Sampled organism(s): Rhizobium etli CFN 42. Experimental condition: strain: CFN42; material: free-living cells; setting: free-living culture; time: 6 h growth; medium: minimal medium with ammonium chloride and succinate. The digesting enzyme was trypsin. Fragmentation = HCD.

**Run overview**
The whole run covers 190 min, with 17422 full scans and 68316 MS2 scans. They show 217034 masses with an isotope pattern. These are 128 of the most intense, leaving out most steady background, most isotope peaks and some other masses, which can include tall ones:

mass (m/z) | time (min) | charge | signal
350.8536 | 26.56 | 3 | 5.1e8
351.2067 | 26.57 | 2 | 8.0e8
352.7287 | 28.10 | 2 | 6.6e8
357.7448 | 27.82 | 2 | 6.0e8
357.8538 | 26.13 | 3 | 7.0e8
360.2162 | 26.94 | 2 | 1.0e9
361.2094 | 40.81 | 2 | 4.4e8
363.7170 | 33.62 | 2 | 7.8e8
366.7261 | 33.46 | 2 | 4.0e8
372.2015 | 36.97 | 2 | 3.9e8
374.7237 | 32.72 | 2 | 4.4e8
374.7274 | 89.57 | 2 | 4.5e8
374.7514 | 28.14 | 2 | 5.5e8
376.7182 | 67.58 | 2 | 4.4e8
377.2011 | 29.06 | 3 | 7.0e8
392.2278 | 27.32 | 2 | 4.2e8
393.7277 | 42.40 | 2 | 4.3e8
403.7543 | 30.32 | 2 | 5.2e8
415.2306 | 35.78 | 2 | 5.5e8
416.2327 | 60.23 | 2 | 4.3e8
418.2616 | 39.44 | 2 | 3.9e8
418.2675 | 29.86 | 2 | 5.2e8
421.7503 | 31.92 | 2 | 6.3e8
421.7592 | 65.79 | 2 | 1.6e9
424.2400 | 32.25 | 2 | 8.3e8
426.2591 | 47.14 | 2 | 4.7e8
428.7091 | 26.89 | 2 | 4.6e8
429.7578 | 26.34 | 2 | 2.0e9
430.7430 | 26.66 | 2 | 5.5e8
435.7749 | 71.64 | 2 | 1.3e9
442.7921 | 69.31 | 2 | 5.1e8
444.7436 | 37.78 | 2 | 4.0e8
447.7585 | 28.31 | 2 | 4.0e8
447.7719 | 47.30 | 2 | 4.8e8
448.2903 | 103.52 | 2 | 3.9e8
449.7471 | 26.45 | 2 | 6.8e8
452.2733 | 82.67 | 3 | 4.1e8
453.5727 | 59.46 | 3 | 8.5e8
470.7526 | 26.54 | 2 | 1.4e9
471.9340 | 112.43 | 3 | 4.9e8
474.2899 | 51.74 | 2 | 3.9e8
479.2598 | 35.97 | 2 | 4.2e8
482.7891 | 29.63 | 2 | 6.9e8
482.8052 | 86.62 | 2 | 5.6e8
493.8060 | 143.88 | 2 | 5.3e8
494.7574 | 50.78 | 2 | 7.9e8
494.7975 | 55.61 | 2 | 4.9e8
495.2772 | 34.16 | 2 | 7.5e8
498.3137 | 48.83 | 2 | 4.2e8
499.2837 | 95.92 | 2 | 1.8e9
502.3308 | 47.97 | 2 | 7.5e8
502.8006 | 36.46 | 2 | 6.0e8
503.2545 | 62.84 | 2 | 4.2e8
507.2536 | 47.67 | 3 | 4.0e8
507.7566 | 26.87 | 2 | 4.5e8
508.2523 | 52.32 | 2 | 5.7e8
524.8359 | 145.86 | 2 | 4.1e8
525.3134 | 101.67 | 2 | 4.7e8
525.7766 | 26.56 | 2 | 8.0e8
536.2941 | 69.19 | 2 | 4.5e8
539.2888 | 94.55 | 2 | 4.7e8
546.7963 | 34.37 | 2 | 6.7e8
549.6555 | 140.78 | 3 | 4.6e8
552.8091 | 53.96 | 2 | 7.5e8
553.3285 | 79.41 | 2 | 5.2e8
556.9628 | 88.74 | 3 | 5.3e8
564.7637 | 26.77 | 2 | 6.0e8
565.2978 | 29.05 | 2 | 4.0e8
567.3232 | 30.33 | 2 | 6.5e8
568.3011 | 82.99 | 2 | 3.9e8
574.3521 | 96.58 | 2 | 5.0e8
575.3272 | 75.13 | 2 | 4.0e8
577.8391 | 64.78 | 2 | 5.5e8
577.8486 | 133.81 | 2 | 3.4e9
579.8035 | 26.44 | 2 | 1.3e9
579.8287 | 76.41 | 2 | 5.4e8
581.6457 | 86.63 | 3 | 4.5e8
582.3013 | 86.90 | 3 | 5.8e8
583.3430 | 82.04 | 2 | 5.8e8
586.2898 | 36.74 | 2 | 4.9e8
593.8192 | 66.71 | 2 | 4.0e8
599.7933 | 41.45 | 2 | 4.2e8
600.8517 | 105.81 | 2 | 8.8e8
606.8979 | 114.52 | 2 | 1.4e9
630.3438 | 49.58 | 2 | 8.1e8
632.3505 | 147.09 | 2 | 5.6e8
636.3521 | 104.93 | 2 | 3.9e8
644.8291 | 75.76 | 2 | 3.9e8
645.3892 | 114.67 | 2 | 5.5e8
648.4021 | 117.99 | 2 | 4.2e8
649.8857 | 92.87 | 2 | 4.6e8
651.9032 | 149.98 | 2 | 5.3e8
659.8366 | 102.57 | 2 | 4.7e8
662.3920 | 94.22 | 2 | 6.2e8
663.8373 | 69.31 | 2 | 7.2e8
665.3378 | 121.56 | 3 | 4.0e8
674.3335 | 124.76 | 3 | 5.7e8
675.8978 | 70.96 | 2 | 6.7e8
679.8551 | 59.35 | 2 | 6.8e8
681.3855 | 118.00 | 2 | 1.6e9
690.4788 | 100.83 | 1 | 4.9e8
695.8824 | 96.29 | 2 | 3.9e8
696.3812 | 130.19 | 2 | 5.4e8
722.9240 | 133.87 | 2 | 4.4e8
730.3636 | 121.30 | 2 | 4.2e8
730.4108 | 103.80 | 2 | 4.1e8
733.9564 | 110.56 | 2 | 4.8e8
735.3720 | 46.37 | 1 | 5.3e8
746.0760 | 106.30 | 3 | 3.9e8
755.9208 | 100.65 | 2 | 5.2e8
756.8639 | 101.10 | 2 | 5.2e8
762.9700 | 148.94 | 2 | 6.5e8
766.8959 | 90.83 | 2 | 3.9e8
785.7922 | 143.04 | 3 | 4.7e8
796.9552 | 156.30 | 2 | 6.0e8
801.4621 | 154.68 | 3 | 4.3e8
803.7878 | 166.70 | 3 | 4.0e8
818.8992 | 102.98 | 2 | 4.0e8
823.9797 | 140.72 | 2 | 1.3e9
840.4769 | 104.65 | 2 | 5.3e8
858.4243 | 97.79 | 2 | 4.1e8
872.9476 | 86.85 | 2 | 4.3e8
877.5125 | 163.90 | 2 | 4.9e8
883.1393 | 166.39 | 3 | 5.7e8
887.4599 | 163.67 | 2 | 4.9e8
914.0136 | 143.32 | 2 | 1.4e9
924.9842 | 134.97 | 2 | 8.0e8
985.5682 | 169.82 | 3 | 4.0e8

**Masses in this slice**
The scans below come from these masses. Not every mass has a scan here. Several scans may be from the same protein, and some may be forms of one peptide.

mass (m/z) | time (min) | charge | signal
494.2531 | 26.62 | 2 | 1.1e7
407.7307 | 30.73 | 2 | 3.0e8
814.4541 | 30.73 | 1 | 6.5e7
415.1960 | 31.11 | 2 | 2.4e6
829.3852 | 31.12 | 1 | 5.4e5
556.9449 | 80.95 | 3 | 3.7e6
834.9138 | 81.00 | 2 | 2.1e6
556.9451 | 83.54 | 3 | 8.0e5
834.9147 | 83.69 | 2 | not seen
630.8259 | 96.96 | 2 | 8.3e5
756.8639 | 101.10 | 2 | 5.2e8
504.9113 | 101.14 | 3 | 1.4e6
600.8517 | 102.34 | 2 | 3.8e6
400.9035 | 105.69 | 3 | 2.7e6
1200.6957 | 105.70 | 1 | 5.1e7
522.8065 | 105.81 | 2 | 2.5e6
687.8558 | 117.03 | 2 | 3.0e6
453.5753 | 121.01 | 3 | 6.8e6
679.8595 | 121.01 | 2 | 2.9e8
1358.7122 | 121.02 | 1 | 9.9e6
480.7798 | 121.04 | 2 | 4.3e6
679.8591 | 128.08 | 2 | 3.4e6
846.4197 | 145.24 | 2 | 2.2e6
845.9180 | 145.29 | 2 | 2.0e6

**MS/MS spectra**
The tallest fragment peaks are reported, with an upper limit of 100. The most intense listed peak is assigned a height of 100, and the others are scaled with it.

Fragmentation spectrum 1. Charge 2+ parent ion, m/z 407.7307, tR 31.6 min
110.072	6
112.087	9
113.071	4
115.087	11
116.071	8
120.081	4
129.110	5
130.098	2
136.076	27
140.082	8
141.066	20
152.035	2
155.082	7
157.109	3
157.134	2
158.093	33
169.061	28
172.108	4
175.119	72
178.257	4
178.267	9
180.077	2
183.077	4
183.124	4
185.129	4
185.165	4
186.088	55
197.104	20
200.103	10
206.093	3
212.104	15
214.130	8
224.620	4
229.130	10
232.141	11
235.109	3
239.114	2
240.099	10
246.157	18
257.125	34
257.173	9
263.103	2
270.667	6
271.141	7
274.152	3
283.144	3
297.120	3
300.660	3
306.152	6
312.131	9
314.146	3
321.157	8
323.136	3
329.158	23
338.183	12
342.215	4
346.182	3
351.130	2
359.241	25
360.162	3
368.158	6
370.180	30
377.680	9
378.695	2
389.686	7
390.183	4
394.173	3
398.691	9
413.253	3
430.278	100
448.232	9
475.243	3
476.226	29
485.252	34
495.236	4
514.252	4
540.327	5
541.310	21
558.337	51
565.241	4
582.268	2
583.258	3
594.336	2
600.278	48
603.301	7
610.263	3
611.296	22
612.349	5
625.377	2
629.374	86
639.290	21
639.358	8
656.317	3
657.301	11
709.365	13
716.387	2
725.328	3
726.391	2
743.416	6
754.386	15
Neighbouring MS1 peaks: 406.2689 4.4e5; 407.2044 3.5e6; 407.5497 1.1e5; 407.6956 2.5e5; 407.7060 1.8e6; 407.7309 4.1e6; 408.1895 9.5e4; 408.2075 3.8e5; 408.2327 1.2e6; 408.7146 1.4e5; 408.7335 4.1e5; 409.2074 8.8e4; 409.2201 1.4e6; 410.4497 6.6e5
Suggested sequence: ANAQALAR, 99%
Source protein: Fructose-bisphosphate aldolase (fbaB, Q2K4I0)
Fragment ions: 112.087 -> Imm-R-17, 157.109 -> y1-18, 157.134 -> int. AL-28, 158.093 -> a2, 169.061 -> b2-17, 172.108 -> int. AQ-28, 175.119 -> y1, 185.129 -> int. AL, 186.088 -> b2, 200.103 -> int. AQ, 229.130 -> a3, 239.114 -> b3-18, 240.099 -> b3-17, 246.157 -> y2, 257.125 -> b3, 271.141 -> int. AQA, 314.146 -> int. NAQ, 342.215 -> y3-17, 359.241 -> y3, 368.158 -> b4-17, 413.253 -> y4-17, 430.278 -> y4, 541.310 -> y5-17, 558.337 -> y5, 612.349 -> y6-17, 629.374 -> y6, 726.391 -> y7-17, 743.416 -> y7

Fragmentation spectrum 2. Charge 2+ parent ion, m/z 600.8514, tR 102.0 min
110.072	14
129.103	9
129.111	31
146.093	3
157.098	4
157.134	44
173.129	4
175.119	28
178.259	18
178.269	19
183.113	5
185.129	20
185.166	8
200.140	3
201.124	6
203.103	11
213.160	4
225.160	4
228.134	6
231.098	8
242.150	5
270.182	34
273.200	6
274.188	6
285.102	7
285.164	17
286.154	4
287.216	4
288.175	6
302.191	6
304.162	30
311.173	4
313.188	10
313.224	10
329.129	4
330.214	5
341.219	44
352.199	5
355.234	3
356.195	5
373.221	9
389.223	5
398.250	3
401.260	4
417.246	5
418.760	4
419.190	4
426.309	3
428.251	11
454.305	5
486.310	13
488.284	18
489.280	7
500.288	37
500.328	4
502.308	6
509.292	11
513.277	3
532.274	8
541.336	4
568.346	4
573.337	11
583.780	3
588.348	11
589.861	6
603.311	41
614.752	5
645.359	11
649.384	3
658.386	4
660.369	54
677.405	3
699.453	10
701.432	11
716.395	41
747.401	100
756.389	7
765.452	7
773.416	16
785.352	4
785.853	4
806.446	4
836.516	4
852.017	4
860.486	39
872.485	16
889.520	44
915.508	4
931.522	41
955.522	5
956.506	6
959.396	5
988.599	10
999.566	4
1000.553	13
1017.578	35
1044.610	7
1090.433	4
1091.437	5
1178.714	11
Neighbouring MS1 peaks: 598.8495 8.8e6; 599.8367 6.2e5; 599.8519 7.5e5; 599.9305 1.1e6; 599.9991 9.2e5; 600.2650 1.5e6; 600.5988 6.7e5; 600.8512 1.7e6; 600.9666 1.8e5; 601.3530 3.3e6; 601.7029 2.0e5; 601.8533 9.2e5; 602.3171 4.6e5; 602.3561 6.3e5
Suggested sequence: GVIAISSSLPTR, 99%
Source protein: Fructose-bisphosphate aldolase (fbaB, Q2K4I0)
Fragment ions: 129.103 -> a2, 157.098 -> b2, 175.119 -> y1, 270.182 -> b3, 313.224 -> a4, 341.219 -> b4, 356.195 -> y3-17, 373.221 -> y3, 426.309 -> a5, 454.305 -> b5, 486.310 -> y4, 541.336 -> b6, 573.337 -> y5, 660.369 -> y6, 747.401 -> y7, 860.486 -> y8, 931.522 -> y9, 1044.610 -> y10

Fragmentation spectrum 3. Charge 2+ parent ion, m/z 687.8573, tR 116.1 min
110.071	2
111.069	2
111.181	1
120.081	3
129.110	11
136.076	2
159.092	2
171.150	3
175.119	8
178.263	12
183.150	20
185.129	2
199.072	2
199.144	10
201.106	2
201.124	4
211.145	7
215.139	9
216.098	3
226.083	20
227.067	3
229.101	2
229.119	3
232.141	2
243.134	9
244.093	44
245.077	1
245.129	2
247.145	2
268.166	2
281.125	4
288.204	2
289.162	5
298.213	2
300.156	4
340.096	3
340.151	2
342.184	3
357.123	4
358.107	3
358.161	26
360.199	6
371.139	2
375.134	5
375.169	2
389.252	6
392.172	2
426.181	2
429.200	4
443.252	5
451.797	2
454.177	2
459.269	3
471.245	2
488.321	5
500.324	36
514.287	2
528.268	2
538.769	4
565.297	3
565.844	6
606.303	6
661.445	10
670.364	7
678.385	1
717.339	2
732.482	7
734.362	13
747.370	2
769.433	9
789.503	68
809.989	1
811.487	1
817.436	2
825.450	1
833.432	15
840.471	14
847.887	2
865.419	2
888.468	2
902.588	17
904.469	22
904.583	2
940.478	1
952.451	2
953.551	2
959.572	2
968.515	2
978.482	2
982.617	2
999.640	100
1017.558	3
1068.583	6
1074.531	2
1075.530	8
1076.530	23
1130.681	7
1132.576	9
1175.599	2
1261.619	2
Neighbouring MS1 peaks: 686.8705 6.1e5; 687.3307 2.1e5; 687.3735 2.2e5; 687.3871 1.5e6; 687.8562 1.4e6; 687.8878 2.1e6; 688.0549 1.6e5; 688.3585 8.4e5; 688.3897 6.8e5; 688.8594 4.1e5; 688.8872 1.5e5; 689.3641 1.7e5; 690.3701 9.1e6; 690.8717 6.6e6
Suggested sequence: LEDIAVQM[+15.9949]VAGGR, 99%
Source protein: Fructose-bisphosphate aldolase (fbaB, Q2K4I0)
Fragment ions: 175.119 -> y1, 215.139 -> a2, 232.141 -> y2, 243.134 -> b2, 289.162 -> y3, 340.151 -> b3-18, 358.161 -> b3, 360.199 -> y4, 443.252 -> a4, 459.269 -> y5, 471.245 -> b4, 606.303 -> y6, 670.364 -> y7-64, 717.339 -> y7-17, 734.362 -> y7, 769.433 -> y8-64, 833.432 -> y8, 840.471 -> y9-64, 904.469 -> y9, 953.551 -> y10-64, 1017.558 -> y10, 1068.583 -> y11-64, 1132.576 -> y11, 1261.619 -> y12

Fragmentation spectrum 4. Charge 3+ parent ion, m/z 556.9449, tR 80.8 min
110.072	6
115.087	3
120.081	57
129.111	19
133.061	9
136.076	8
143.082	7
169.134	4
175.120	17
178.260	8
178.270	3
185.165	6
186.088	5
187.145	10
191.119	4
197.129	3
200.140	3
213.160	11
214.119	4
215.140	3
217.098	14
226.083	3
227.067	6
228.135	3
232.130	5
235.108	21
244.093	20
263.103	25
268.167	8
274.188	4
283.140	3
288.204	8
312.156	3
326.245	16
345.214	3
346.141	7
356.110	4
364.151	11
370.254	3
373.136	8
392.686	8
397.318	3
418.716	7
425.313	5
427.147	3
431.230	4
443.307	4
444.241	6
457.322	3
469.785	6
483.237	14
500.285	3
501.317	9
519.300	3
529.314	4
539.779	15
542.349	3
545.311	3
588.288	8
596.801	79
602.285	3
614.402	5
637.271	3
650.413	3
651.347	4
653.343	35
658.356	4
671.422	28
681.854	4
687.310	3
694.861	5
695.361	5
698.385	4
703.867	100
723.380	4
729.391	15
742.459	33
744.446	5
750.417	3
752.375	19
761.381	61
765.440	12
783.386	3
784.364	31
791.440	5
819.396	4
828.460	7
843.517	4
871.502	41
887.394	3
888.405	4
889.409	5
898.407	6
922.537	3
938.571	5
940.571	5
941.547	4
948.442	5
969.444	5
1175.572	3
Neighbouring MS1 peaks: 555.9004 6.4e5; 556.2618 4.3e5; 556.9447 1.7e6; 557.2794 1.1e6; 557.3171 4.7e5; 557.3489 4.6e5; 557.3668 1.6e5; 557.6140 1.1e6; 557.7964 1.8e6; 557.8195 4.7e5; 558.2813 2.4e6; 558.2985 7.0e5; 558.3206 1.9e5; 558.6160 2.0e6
Suggested sequence: FDTINLESTETSRR, 99%
Source protein: Fructose-bisphosphate aldolase (fbaB, Q2K4I0)
Fragment ions: 120.081 -> Imm-F, 175.120 -> y1, 187.145 -> int. TI-28, 197.129 -> int. TI-18, 200.140 -> int. IN-28, 215.140 -> int. TI, 228.135 -> int. IN, 235.108 -> a2, 263.103 -> b2, 346.141 -> b3-18, 364.151 -> b3, 418.716 -> y7^2+, 483.237 -> y8^2+, 519.300 -> y4, 539.779 -> y9^2+, 588.288 -> y10-17^2+, 596.801 -> y10^2+, 653.343 -> y11^2+, 694.861 -> y12-18^2+, 695.361 -> y12-18^2+ isotope, 703.867 -> y12^2+, 752.375 -> y13-18^2+, 761.381 -> y13^2+, 819.396 -> y7-17, 948.442 -> y8-17, 1175.572 -> y10-17

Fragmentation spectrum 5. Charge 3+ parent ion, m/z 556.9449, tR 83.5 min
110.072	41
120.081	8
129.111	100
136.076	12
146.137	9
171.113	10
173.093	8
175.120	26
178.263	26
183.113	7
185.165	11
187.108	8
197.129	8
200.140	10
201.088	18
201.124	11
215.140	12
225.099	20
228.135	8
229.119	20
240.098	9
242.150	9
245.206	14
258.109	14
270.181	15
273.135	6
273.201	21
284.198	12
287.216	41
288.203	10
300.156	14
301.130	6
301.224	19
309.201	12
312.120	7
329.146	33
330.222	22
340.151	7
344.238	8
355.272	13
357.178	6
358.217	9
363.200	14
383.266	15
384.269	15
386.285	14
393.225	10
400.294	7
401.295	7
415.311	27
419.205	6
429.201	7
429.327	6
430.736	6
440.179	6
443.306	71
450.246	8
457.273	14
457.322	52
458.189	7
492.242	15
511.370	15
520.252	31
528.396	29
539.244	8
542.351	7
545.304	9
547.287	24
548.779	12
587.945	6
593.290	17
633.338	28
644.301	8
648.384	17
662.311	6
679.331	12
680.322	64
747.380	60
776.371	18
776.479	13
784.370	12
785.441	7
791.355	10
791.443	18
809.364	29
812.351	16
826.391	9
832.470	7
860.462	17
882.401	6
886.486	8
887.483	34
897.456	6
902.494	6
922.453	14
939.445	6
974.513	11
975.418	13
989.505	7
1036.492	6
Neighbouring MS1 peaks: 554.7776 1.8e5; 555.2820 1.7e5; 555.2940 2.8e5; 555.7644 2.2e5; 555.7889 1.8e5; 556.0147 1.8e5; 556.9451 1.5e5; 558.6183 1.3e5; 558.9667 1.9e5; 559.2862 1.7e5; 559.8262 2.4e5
Suggested sequence: RFDTINLESTETSR, 99%
Source protein: Fructose-bisphosphate aldolase (fbaB, Q2K4I0)
Fragment ions: 120.081 -> Imm-F, 175.120 -> y1, 357.178 -> int. NLE, 363.200 -> y3, 419.205 -> b3, 430.736 -> b7^2+, 492.242 -> y4, 520.252 -> b4, 593.290 -> y5, 633.338 -> b5, 662.311 -> y6-18, 680.322 -> y6, 747.380 -> b6, 791.355 -> y7-18, 809.364 -> y7, 832.470 -> a7, 860.462 -> b7, 922.453 -> y8, 989.505 -> b8, 1036.492 -> y9

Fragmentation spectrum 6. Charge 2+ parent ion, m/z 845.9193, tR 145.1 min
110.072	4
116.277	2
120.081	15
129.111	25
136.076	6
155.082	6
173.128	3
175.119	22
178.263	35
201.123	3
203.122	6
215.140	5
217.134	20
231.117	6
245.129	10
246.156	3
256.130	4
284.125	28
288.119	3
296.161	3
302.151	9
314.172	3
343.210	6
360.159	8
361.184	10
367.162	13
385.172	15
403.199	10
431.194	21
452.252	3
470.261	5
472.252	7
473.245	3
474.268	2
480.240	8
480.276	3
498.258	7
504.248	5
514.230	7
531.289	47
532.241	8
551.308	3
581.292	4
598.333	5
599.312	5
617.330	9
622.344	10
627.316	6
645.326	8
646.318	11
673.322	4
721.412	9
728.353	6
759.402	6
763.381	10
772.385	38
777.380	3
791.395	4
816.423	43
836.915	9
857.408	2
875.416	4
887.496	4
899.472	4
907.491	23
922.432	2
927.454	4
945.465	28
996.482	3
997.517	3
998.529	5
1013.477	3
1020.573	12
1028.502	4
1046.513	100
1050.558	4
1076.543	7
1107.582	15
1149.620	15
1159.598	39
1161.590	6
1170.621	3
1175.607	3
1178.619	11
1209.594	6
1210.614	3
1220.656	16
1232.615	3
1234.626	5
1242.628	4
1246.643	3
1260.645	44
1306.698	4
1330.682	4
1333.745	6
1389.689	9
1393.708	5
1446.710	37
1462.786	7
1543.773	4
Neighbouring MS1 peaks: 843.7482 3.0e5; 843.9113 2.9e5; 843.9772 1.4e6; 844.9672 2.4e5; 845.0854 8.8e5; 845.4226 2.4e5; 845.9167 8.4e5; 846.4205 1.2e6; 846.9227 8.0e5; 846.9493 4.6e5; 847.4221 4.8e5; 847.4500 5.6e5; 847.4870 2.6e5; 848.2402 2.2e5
Suggested sequence: FPGETITEGLDGLGER, 99%
Source protein: Fructose-bisphosphate aldolase (fbaB, Q2K4I0)
Fragment ions: 120.081 -> Imm-F, 155.082 -> int. PG, 175.119 -> y1, 215.140 -> int. TI, 217.134 -> a2, 245.129 -> b2, 284.125 -> int. PGE, 288.119 -> int. GET, 302.151 -> b3, 361.184 -> y3, 385.172 -> int. PGET, 403.199 -> a4, 431.194 -> b4, 474.268 -> y4, 498.258 -> int. PGETI, 504.248 -> a5, 514.230 -> b5-18, 531.289 -> y5, 532.241 -> b5, 617.330 -> a6, 627.316 -> b6-18, 645.326 -> b6, 646.318 -> y6, 759.402 -> y7, 763.381 -> y15-18^2+, 772.385 -> y15^2+, 816.423 -> y8, 836.915 -> p-18^2+, 857.408 -> b8-18, 875.416 -> b8, 927.454 -> y9-18, 945.465 -> y9, 1028.502 -> y10-18, 1046.513 -> y10, 1159.598 -> y11, 1242.628 -> y12-18, 1260.645 -> y12, 1389.689 -> y13, 1446.710 -> y14, 1543.773 -> y15

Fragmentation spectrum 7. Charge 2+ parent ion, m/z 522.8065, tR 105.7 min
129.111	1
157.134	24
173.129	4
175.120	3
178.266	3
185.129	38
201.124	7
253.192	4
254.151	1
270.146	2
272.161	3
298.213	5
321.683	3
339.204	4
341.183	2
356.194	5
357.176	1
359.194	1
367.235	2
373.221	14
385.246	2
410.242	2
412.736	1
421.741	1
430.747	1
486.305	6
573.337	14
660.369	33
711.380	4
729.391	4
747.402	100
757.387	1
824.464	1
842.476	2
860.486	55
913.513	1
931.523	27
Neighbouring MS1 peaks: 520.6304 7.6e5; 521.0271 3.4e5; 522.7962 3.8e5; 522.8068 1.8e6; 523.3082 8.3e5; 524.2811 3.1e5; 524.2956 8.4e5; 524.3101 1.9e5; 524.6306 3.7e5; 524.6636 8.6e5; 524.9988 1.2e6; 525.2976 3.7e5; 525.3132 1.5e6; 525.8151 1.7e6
Against scan 2, this peptide measures about 156.09 Da lighter. Shared peaks include that scan's y1, y3, y4, y5, y6, y7, y8 and y9. Shifted by that mass: scan 2's b4 to 185.129 (b2 here), b5 to 298.213 (b3 here), b6 to 385.246 (b4 here).
Suggested sequence: IAISSSLPTR, 99%
Source protein: Fructose-bisphosphate aldolase (fbaB, Q2K4I0)
Fragment ions: 157.134 -> a2, 173.129 -> int. IS-28, 175.120 -> y1, 185.129 -> b2, 201.124 -> int. IS, 254.151 -> int. AIS-18, 272.161 -> int. AIS, 298.213 -> b3, 321.683 -> y6-18^2+, 356.194 -> y3-17, 359.194 -> int. AISS, 367.235 -> b4-18, 373.221 -> y3, 385.246 -> b4, 421.741 -> y8-18^2+, 430.747 -> y8^2+, 486.305 -> y4, 573.337 -> y5, 660.369 -> y6, 729.391 -> y7-18, 747.402 -> y7, 842.476 -> y8-18, 860.486 -> y8, 913.513 -> y9-18, 931.523 -> y9

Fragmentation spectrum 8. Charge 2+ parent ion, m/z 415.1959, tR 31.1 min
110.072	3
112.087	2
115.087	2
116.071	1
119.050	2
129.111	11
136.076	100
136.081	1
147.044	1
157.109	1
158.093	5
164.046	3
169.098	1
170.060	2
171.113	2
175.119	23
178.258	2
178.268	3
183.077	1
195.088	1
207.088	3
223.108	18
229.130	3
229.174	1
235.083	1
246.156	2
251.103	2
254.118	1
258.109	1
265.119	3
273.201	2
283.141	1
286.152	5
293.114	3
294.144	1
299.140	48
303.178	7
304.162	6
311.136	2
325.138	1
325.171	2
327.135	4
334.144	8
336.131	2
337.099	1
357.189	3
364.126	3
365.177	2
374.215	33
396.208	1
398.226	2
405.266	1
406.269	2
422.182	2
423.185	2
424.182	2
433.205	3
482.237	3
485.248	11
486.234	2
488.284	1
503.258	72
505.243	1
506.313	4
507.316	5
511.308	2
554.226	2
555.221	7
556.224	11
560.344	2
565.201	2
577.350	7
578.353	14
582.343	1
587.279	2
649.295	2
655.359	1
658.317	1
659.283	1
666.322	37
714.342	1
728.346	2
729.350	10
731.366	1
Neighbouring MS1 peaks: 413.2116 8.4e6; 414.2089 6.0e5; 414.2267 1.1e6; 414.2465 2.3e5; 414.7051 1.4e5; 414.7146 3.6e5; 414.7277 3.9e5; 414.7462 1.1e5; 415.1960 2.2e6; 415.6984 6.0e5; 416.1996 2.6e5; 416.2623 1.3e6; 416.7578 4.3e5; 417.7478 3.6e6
Suggested sequence: YYEAGAR, 99%
Source protein: Fructose-bisphosphate aldolase (fbaB, Q2K4I0)
Fragment ions: 112.087 -> Imm-R-17, 136.076 -> Imm-Y, 157.109 -> y1-18, 158.093 -> y1-17, 175.119 -> y1, 229.130 -> y2-17, 246.156 -> y2, 258.109 -> int. EAG, 265.119 -> int. YE-28, 286.152 -> y3-17, 293.114 -> int. YE, 299.140 -> a2, 303.178 -> y3, 327.135 -> b2, 357.189 -> y4-17, 374.215 -> y4, 485.248 -> y5-18, 486.234 -> y5-17, 503.258 -> y5, 649.295 -> y6-17, 666.322 -> y6

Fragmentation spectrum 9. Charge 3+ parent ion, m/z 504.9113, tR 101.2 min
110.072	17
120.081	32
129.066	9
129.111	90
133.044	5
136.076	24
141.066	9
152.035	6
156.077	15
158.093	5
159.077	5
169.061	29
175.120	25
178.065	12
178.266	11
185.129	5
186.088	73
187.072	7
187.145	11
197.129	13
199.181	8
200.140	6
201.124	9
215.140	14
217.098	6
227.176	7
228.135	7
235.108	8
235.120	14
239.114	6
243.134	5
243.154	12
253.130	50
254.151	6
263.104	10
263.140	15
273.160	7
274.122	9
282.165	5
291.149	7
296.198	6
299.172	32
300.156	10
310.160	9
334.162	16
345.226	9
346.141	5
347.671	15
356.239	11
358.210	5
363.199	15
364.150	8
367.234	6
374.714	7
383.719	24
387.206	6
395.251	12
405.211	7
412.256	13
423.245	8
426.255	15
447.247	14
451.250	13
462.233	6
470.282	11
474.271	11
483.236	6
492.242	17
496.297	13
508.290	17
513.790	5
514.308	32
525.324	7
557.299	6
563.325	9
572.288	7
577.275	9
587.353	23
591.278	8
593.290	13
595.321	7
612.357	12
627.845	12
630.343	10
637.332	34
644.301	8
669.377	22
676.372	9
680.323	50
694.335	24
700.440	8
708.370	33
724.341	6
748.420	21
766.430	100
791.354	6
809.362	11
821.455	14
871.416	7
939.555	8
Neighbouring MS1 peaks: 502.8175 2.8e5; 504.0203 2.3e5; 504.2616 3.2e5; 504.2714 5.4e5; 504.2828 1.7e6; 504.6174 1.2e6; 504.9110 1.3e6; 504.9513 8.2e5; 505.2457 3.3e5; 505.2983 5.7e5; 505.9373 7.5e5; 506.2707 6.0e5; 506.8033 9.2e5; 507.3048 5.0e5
Against scan 4, this peptide measures about 156.10 Da lighter. The peaks in common include that scan's b2, b3 and y1. Moved by the same mass: scan 4's y4 to 363.199 (y3 here).
Suggested sequence: FDTINLESTETSR, 90%
Source protein: Fructose-bisphosphate aldolase (fbaB, Q2K4I0)
Fragment ions: 120.081 -> Imm-F, 158.093 -> y1-17, 175.120 -> y1, 235.108 -> a2, 263.104 -> b2, 346.141 -> b3-18, 363.199 -> y3, 364.150 -> b3, 492.242 -> y4, 591.278 -> b5, 593.290 -> y5, 680.323 -> y6, 791.354 -> y7-18, 809.362 -> y7

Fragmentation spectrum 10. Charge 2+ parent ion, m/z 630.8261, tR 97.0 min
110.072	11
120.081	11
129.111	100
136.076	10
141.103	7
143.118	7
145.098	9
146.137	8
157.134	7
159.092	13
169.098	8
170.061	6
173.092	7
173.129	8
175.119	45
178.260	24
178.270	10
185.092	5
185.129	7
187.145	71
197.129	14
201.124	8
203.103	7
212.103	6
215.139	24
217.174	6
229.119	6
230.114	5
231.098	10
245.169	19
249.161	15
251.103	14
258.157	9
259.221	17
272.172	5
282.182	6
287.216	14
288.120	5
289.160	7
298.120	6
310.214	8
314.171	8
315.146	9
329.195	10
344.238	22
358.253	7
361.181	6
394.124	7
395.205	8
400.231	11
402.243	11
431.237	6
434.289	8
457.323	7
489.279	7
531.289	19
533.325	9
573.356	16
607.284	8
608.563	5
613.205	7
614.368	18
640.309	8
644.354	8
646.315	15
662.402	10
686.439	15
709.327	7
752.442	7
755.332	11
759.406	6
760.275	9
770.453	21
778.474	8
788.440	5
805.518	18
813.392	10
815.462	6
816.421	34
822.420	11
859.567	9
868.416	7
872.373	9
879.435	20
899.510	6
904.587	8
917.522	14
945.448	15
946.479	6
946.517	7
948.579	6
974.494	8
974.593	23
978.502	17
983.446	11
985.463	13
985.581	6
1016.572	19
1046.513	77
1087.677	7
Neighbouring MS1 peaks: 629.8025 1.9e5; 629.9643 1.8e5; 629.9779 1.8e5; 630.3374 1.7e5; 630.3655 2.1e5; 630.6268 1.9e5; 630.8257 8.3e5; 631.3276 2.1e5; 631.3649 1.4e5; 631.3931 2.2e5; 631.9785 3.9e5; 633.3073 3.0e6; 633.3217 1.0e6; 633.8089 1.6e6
Against scan 6, this peptide measures about 430.19 Da lighter. The peaks in common include scan 6's y1, y3, y5, y6, y7, y8 and y10. Shifted by that mass: scan 6's b6 to 215.139 (b2 here).
Suggested sequence: TITEGLDGLGER, 99%
Source protein: Fructose-bisphosphate aldolase (fbaB, Q2K4I0)
Fragment ions: 175.119 -> y1, 187.145 -> a2, 197.129 -> b2-18, 215.139 -> b2, 288.120 -> int. TEG, 315.146 -> y6-17^2+, 361.181 -> y3, 531.289 -> y5, 646.315 -> y6, 759.406 -> y7, 816.421 -> y8, 1046.513 -> y10

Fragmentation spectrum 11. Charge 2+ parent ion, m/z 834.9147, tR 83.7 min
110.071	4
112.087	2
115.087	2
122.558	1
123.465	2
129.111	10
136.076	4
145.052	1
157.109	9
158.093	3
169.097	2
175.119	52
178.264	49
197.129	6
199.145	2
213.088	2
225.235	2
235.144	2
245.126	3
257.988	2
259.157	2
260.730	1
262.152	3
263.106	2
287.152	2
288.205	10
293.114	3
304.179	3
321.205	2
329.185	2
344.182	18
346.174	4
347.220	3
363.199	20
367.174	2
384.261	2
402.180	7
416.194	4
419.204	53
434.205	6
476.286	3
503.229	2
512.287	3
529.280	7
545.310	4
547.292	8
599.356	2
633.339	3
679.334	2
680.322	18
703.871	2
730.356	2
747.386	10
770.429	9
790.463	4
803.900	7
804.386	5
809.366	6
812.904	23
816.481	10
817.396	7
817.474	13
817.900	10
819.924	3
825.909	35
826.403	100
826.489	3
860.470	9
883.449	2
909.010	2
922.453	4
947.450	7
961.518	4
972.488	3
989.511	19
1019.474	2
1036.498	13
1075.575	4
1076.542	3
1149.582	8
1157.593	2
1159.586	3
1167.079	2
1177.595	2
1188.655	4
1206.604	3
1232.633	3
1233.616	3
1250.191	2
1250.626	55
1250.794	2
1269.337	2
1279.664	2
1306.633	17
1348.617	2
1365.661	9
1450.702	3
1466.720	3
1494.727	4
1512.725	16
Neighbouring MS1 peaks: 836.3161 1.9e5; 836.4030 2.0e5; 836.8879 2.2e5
Same neutral mass as scan 5, at another charge and at about the same time. Recurring here: scan 5's b7, b8, y1, y3, y6, y7, y8 and y9.
Suggested sequence: RFDTINLESTETSR, 99%
Source protein: Fructose-bisphosphate aldolase (fbaB, Q2K4I0)
Fragment ions: 112.087 -> Imm-R-17, 157.109 -> y1-18, 158.093 -> y1-17, 175.119 -> y1, 245.126 -> y2-17, 262.152 -> y2, 263.106 -> int. FD, 287.152 -> b2-17, 304.179 -> b2, 329.185 -> int. TIN, 346.174 -> y3-17, 363.199 -> y3, 402.180 -> b3-17, 419.204 -> b3, 503.229 -> b4-17, 633.339 -> b5, 680.322 -> y6, 730.356 -> b6-17, 747.386 -> b6, 809.366 -> y7, 825.909 -> p-18^2+, 826.403 -> p-17^2+, 860.470 -> b7, 922.453 -> y8, 961.518 -> a8, 972.488 -> b8-17, 989.511 -> b8, 1019.474 -> y9-17, 1036.498 -> y9, 1076.542 -> b9, 1149.582 -> y10, 1159.586 -> b10-18, 1177.595 -> b10, 1232.633 -> y11-18, 1233.616 -> y11-17, 1250.626 -> y11, 1306.633 -> b11, 1348.617 -> y12-17, 1365.661 -> y12, 1466.720 -> a13, 1494.727 -> b13, 1512.725 -> y13

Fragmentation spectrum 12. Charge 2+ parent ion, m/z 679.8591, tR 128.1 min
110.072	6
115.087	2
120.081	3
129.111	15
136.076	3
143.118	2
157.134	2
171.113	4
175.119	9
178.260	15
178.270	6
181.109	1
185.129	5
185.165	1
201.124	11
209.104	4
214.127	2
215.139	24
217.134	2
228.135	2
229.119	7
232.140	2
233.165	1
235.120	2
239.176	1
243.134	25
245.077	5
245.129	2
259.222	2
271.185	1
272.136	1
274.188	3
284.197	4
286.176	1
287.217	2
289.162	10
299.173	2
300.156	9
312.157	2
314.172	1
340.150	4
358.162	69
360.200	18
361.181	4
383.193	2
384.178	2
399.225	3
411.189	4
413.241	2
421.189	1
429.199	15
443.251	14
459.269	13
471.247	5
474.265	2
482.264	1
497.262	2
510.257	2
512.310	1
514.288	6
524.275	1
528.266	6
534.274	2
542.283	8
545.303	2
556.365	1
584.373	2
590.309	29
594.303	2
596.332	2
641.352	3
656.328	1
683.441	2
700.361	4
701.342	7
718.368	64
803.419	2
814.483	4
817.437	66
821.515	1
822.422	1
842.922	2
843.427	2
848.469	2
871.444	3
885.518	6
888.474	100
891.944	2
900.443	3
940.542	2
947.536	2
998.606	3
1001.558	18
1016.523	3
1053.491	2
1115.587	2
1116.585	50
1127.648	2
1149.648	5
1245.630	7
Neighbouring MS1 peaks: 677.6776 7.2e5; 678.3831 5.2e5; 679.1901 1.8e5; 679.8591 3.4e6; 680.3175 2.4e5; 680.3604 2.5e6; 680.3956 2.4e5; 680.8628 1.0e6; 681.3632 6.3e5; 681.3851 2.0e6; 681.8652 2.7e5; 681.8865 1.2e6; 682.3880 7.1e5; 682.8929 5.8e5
Relative to scan 3, this peptide measures about 16.00 Da lighter. Recurring here: that scan's b2, b3, b4, y1, y2, y3, y4 and y5. Moved by the same mass: scan 3's y6 to 590.309, y7 to 718.368, y8 to 817.437, y9 to 888.474, y10 to 1001.558.
Suggested sequence: LEDIAVQMVAGGR, 99%
Source protein: Fructose-bisphosphate aldolase (fbaB, Q2K4I0)
Fragment ions: 143.118 -> int. AV-28, 157.134 -> int. IA-28, 171.113 -> int. AV, 175.119 -> y1, 185.129 -> int. IA, 201.124 -> int. DI-28, 215.139 -> a2, 228.135 -> int. VQ, 229.119 -> int. DI, 232.140 -> y2, 243.134 -> b2, 245.077 -> int. ED, 272.136 -> y3-17, 284.197 -> int. IAV, 289.162 -> y3, 299.173 -> int. AVQ, 300.156 -> int. DIA, 340.150 -> b3-18, 358.162 -> b3, 360.200 -> y4, 399.225 -> int. DIAV, 429.199 -> int. EDIA, 443.251 -> a4, 459.269 -> y5, 471.247 -> b4, 514.288 -> a5, 524.275 -> b5-18, 542.283 -> b5, 590.309 -> y6, 641.352 -> b6, 701.342 -> y7-17, 718.368 -> y7, 817.437 -> y8, 871.444 -> y9-17, 888.474 -> y9, 900.443 -> b8, 1001.558 -> y10, 1116.585 -> y11, 1245.630 -> y12

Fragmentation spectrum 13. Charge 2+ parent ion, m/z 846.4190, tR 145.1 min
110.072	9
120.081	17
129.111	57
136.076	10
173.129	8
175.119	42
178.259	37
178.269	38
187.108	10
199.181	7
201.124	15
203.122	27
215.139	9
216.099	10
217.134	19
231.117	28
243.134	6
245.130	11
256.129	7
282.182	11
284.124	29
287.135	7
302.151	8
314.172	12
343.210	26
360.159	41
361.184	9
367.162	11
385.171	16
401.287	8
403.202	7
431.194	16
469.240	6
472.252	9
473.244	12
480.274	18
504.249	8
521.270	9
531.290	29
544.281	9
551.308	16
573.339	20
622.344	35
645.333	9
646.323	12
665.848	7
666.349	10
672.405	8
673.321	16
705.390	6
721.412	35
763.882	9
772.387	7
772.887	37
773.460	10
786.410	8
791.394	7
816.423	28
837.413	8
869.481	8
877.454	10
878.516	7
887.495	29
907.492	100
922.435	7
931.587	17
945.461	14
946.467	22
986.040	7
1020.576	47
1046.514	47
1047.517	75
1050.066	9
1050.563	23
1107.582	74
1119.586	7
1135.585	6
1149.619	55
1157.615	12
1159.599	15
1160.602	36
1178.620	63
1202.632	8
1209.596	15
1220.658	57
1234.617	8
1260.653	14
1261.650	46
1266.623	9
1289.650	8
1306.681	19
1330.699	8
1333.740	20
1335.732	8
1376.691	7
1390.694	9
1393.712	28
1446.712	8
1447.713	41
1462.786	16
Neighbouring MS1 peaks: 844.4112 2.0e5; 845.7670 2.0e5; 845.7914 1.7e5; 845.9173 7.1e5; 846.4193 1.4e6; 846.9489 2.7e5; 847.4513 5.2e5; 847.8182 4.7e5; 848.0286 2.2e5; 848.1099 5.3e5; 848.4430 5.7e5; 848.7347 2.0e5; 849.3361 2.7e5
Suggested sequence: FPGETITEGLDGLGER via the M+1 peak, 99%
Source protein: Fructose-bisphosphate aldolase (fbaB, Q2K4I0)
Fragment ions: 120.081 -> Imm-F, 175.119 -> y1, 217.134 -> a2, 245.130 -> b2, 287.135 -> y2-17, 302.151 -> b3, 361.184 -> y3, 403.202 -> a4, 431.194 -> b4, 531.290 -> y5, 645.333 -> b6, 646.323 -> y6, 772.387 -> y15^2+, 772.887 -> y15^2+ isotope, 816.423 -> y8, 837.413 -> p-17^2+, 945.461 -> y9, 946.467 -> y9 isotope, 1046.514 -> y10, 1047.517 -> y10 isotope, 1159.599 -> y11, 1160.602 -> y11 isotope, 1260.653 -> y12, 1261.650 -> y12 isotope, 1446.712 -> y14, 1447.713 -> y14 isotope

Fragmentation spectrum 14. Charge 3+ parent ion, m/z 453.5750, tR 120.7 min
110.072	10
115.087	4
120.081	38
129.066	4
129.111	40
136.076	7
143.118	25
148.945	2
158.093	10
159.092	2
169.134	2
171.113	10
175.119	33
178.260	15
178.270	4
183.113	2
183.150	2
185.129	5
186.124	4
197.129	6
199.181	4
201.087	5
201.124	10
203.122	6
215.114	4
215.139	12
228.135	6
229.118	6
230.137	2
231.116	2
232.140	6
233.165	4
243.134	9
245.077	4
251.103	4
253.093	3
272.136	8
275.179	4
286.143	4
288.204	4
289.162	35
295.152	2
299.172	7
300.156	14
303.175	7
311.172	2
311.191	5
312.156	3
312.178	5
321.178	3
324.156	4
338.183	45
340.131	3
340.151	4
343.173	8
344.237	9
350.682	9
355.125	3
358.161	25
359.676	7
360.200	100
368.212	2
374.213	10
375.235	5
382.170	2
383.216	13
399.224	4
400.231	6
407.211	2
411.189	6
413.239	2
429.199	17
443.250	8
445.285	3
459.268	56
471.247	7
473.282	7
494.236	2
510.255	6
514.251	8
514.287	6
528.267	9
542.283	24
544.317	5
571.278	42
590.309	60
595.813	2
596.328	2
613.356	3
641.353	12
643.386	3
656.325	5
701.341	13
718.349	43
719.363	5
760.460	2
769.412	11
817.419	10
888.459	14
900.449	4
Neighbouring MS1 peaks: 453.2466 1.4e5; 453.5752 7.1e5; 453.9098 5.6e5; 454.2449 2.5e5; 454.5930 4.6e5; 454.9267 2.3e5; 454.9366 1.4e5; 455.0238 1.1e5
The same neutral mass as scan 12, in a different charge state, but 7 min earlier. Shared peaks include that scan's b6, b8, y1, y2, y3, y4, y5 and y6.
Suggested sequence: LEDIAVQMVAGGR, 99%
Source protein: Fructose-bisphosphate aldolase (fbaB, Q2K4I0)
Fragment ions: 129.066 -> int. AG, 143.118 -> int. AV-28, 158.093 -> y1-17, 171.113 -> int. AV, 175.119 -> y1, 185.129 -> int. IA, 201.124 -> int. DI-28, 203.122 -> int. MV-28, 215.114 -> y2-17, 215.139 -> a2, 228.135 -> int. VQ, 229.118 -> int. DI, 230.137 -> y5^2+, 231.116 -> int. MV, 232.140 -> y2, 243.134 -> b2, 245.077 -> int. ED, 272.136 -> y3-17, 289.162 -> y3, 299.172 -> int. AVQ, 300.156 -> int. DIA, 340.151 -> b3-18, 343.173 -> y4-17, 358.161 -> b3, 360.200 -> y4, 399.224 -> int. DIAV, 429.199 -> int. EDIA, 443.250 -> a4, 459.268 -> y5, 471.247 -> b4, 514.287 -> a5, 542.283 -> b5, 590.309 -> y6, 613.356 -> a6, 641.353 -> b6, 701.341 -> y7-17, 769.412 -> b7, 900.449 -> b8

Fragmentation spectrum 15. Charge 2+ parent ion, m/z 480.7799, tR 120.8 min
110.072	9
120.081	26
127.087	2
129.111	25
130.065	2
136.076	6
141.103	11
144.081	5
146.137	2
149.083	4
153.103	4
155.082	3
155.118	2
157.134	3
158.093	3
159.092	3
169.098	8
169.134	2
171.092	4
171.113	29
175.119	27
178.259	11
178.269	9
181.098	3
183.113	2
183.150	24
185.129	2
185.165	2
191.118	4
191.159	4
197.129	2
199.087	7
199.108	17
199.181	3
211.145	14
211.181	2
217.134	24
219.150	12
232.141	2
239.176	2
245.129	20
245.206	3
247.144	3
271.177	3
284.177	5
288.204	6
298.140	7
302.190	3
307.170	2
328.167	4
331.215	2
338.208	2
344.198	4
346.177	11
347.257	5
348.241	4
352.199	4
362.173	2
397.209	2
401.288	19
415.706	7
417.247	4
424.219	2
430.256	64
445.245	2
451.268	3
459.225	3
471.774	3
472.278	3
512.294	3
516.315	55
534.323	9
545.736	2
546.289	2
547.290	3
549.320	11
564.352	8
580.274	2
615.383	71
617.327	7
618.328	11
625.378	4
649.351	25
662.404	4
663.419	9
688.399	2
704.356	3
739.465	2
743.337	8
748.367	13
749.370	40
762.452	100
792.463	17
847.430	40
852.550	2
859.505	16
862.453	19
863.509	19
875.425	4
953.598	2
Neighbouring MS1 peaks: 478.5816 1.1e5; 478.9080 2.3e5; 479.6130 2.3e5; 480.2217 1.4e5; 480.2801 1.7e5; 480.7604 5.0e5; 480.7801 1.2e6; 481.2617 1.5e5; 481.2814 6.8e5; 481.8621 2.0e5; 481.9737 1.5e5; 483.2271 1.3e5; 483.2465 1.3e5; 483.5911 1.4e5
Suggested sequence: TPFVDIIR, 99%
Source protein: Fructose-bisphosphate aldolase (fbaB, Q2K4I0)
Fragment ions: 120.081 -> Imm-F, 158.093 -> y1-17, 171.113 -> a2, 175.119 -> y1, 181.098 -> b2-18, 199.108 -> b2, 217.134 -> int. PF-28, 219.150 -> int. FV-28, 245.129 -> int. PF, 247.144 -> int. FV, 271.177 -> y2-17, 288.204 -> y2, 328.167 -> b3-18, 344.198 -> int. PFV, 346.177 -> b3, 362.173 -> int. FVD, 401.288 -> y3, 417.247 -> a4, 430.256 -> y7^2+, 445.245 -> b4, 459.225 -> int. PFVD, 471.774 -> p-18^2+, 472.278 -> p-18^2+ isotope, 516.315 -> y4, 615.383 -> y5, 762.452 -> y6, 859.505 -> y7

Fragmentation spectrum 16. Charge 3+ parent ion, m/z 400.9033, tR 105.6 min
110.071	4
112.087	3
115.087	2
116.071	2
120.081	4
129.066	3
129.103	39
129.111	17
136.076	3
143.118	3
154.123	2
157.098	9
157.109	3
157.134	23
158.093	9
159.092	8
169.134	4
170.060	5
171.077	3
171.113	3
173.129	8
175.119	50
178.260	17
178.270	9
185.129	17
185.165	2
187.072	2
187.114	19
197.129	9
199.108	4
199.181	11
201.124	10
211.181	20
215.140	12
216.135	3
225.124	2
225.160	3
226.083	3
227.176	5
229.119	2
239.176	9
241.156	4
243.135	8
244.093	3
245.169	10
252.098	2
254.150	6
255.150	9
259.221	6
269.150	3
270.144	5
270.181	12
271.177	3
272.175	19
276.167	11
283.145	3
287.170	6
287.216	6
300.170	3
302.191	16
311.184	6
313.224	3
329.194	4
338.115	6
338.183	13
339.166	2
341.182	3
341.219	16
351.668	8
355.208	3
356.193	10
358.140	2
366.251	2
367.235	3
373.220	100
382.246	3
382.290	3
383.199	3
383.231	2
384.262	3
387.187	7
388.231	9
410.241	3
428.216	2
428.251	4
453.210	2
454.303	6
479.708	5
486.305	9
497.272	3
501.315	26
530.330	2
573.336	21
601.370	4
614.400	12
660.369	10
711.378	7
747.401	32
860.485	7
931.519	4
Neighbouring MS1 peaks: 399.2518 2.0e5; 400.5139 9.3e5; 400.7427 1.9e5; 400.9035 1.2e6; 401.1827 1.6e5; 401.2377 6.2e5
Same neutral mass as scan 2, in a different charge state, but 4 min later. Shared peaks include that scan's y1, y3, y4, y5, y6, y7, y8 and y9.
Suggested sequence: GVIAISSSLPTR, 99%
Source protein: Fructose-bisphosphate aldolase (fbaB, Q2K4I0)
Fragment ions: 112.087 -> Imm-R-17, 129.103 -> a2, 157.098 -> b2, 157.109 -> y1-18, 157.134 -> int. IA-28, 158.093 -> y1-17, 171.113 -> int. PT-28, 173.129 -> int. IS-28, 175.119 -> y1, 185.129 -> int. IA, 187.114 -> y3^2+, 199.108 -> int. PT, 201.124 -> int. IS, 270.181 -> b3, 276.167 -> y2, 287.170 -> y5^2+, 313.224 -> a4, 341.219 -> b4, 355.208 -> y3-18, 356.193 -> y3-17, 373.220 -> y3, 454.303 -> b5, 486.305 -> y4, 573.336 -> y5, 660.369 -> y6, 747.401 -> y7, 860.485 -> y8, 931.519 -> y9

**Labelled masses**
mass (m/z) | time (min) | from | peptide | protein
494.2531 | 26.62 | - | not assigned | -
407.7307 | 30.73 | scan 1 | ANAQALAR | fbaB
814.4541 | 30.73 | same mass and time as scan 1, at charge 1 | ANAQALAR | fbaB
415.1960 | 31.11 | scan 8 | YYEAGAR | fbaB
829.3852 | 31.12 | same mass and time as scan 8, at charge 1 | YYEAGAR | fbaB
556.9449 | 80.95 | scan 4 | FDTINLESTETSRR | fbaB
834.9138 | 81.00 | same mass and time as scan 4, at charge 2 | FDTINLESTETSRR | fbaB
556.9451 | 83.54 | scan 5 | RFDTINLESTETSR | fbaB
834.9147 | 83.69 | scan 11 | RFDTINLESTETSR | fbaB
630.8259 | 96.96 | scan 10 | TITEGLDGLGER | fbaB
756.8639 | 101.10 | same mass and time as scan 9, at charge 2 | FDTINLESTETSR | fbaB
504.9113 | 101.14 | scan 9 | FDTINLESTETSR | fbaB
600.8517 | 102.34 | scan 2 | GVIAISSSLPTR | fbaB
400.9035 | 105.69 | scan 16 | GVIAISSSLPTR | fbaB
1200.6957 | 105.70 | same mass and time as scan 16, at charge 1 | GVIAISSSLPTR | fbaB
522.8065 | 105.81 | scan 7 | IAISSSLPTR | fbaB
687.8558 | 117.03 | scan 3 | LEDIAVQM[+15.9949]VAGGR | fbaB
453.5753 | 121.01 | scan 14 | LEDIAVQMVAGGR | fbaB
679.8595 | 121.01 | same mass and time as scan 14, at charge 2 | LEDIAVQMVAGGR | fbaB
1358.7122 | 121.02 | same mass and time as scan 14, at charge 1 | LEDIAVQMVAGGR | fbaB
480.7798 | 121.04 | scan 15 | TPFVDIIR | fbaB
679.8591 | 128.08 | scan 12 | LEDIAVQMVAGGR | fbaB
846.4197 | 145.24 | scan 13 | FPGETITEGLDGLGER via the M+1 peak | fbaB
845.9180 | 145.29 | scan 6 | FPGETITEGLDGLGER | fbaB

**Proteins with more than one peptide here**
- Scans 1, 2, 3, 4, 5, 6, 7, 8, 9, 10, 11, 12, 13, 14, 15 and 16: 11 peptides of Fructose-bisphosphate aldolase (fbaB, Q2K4I0). These scans cover residues 5-17, 32-46, 81-88, 108-123, 127-133, 139-150 and 155-162 of its 340 residues.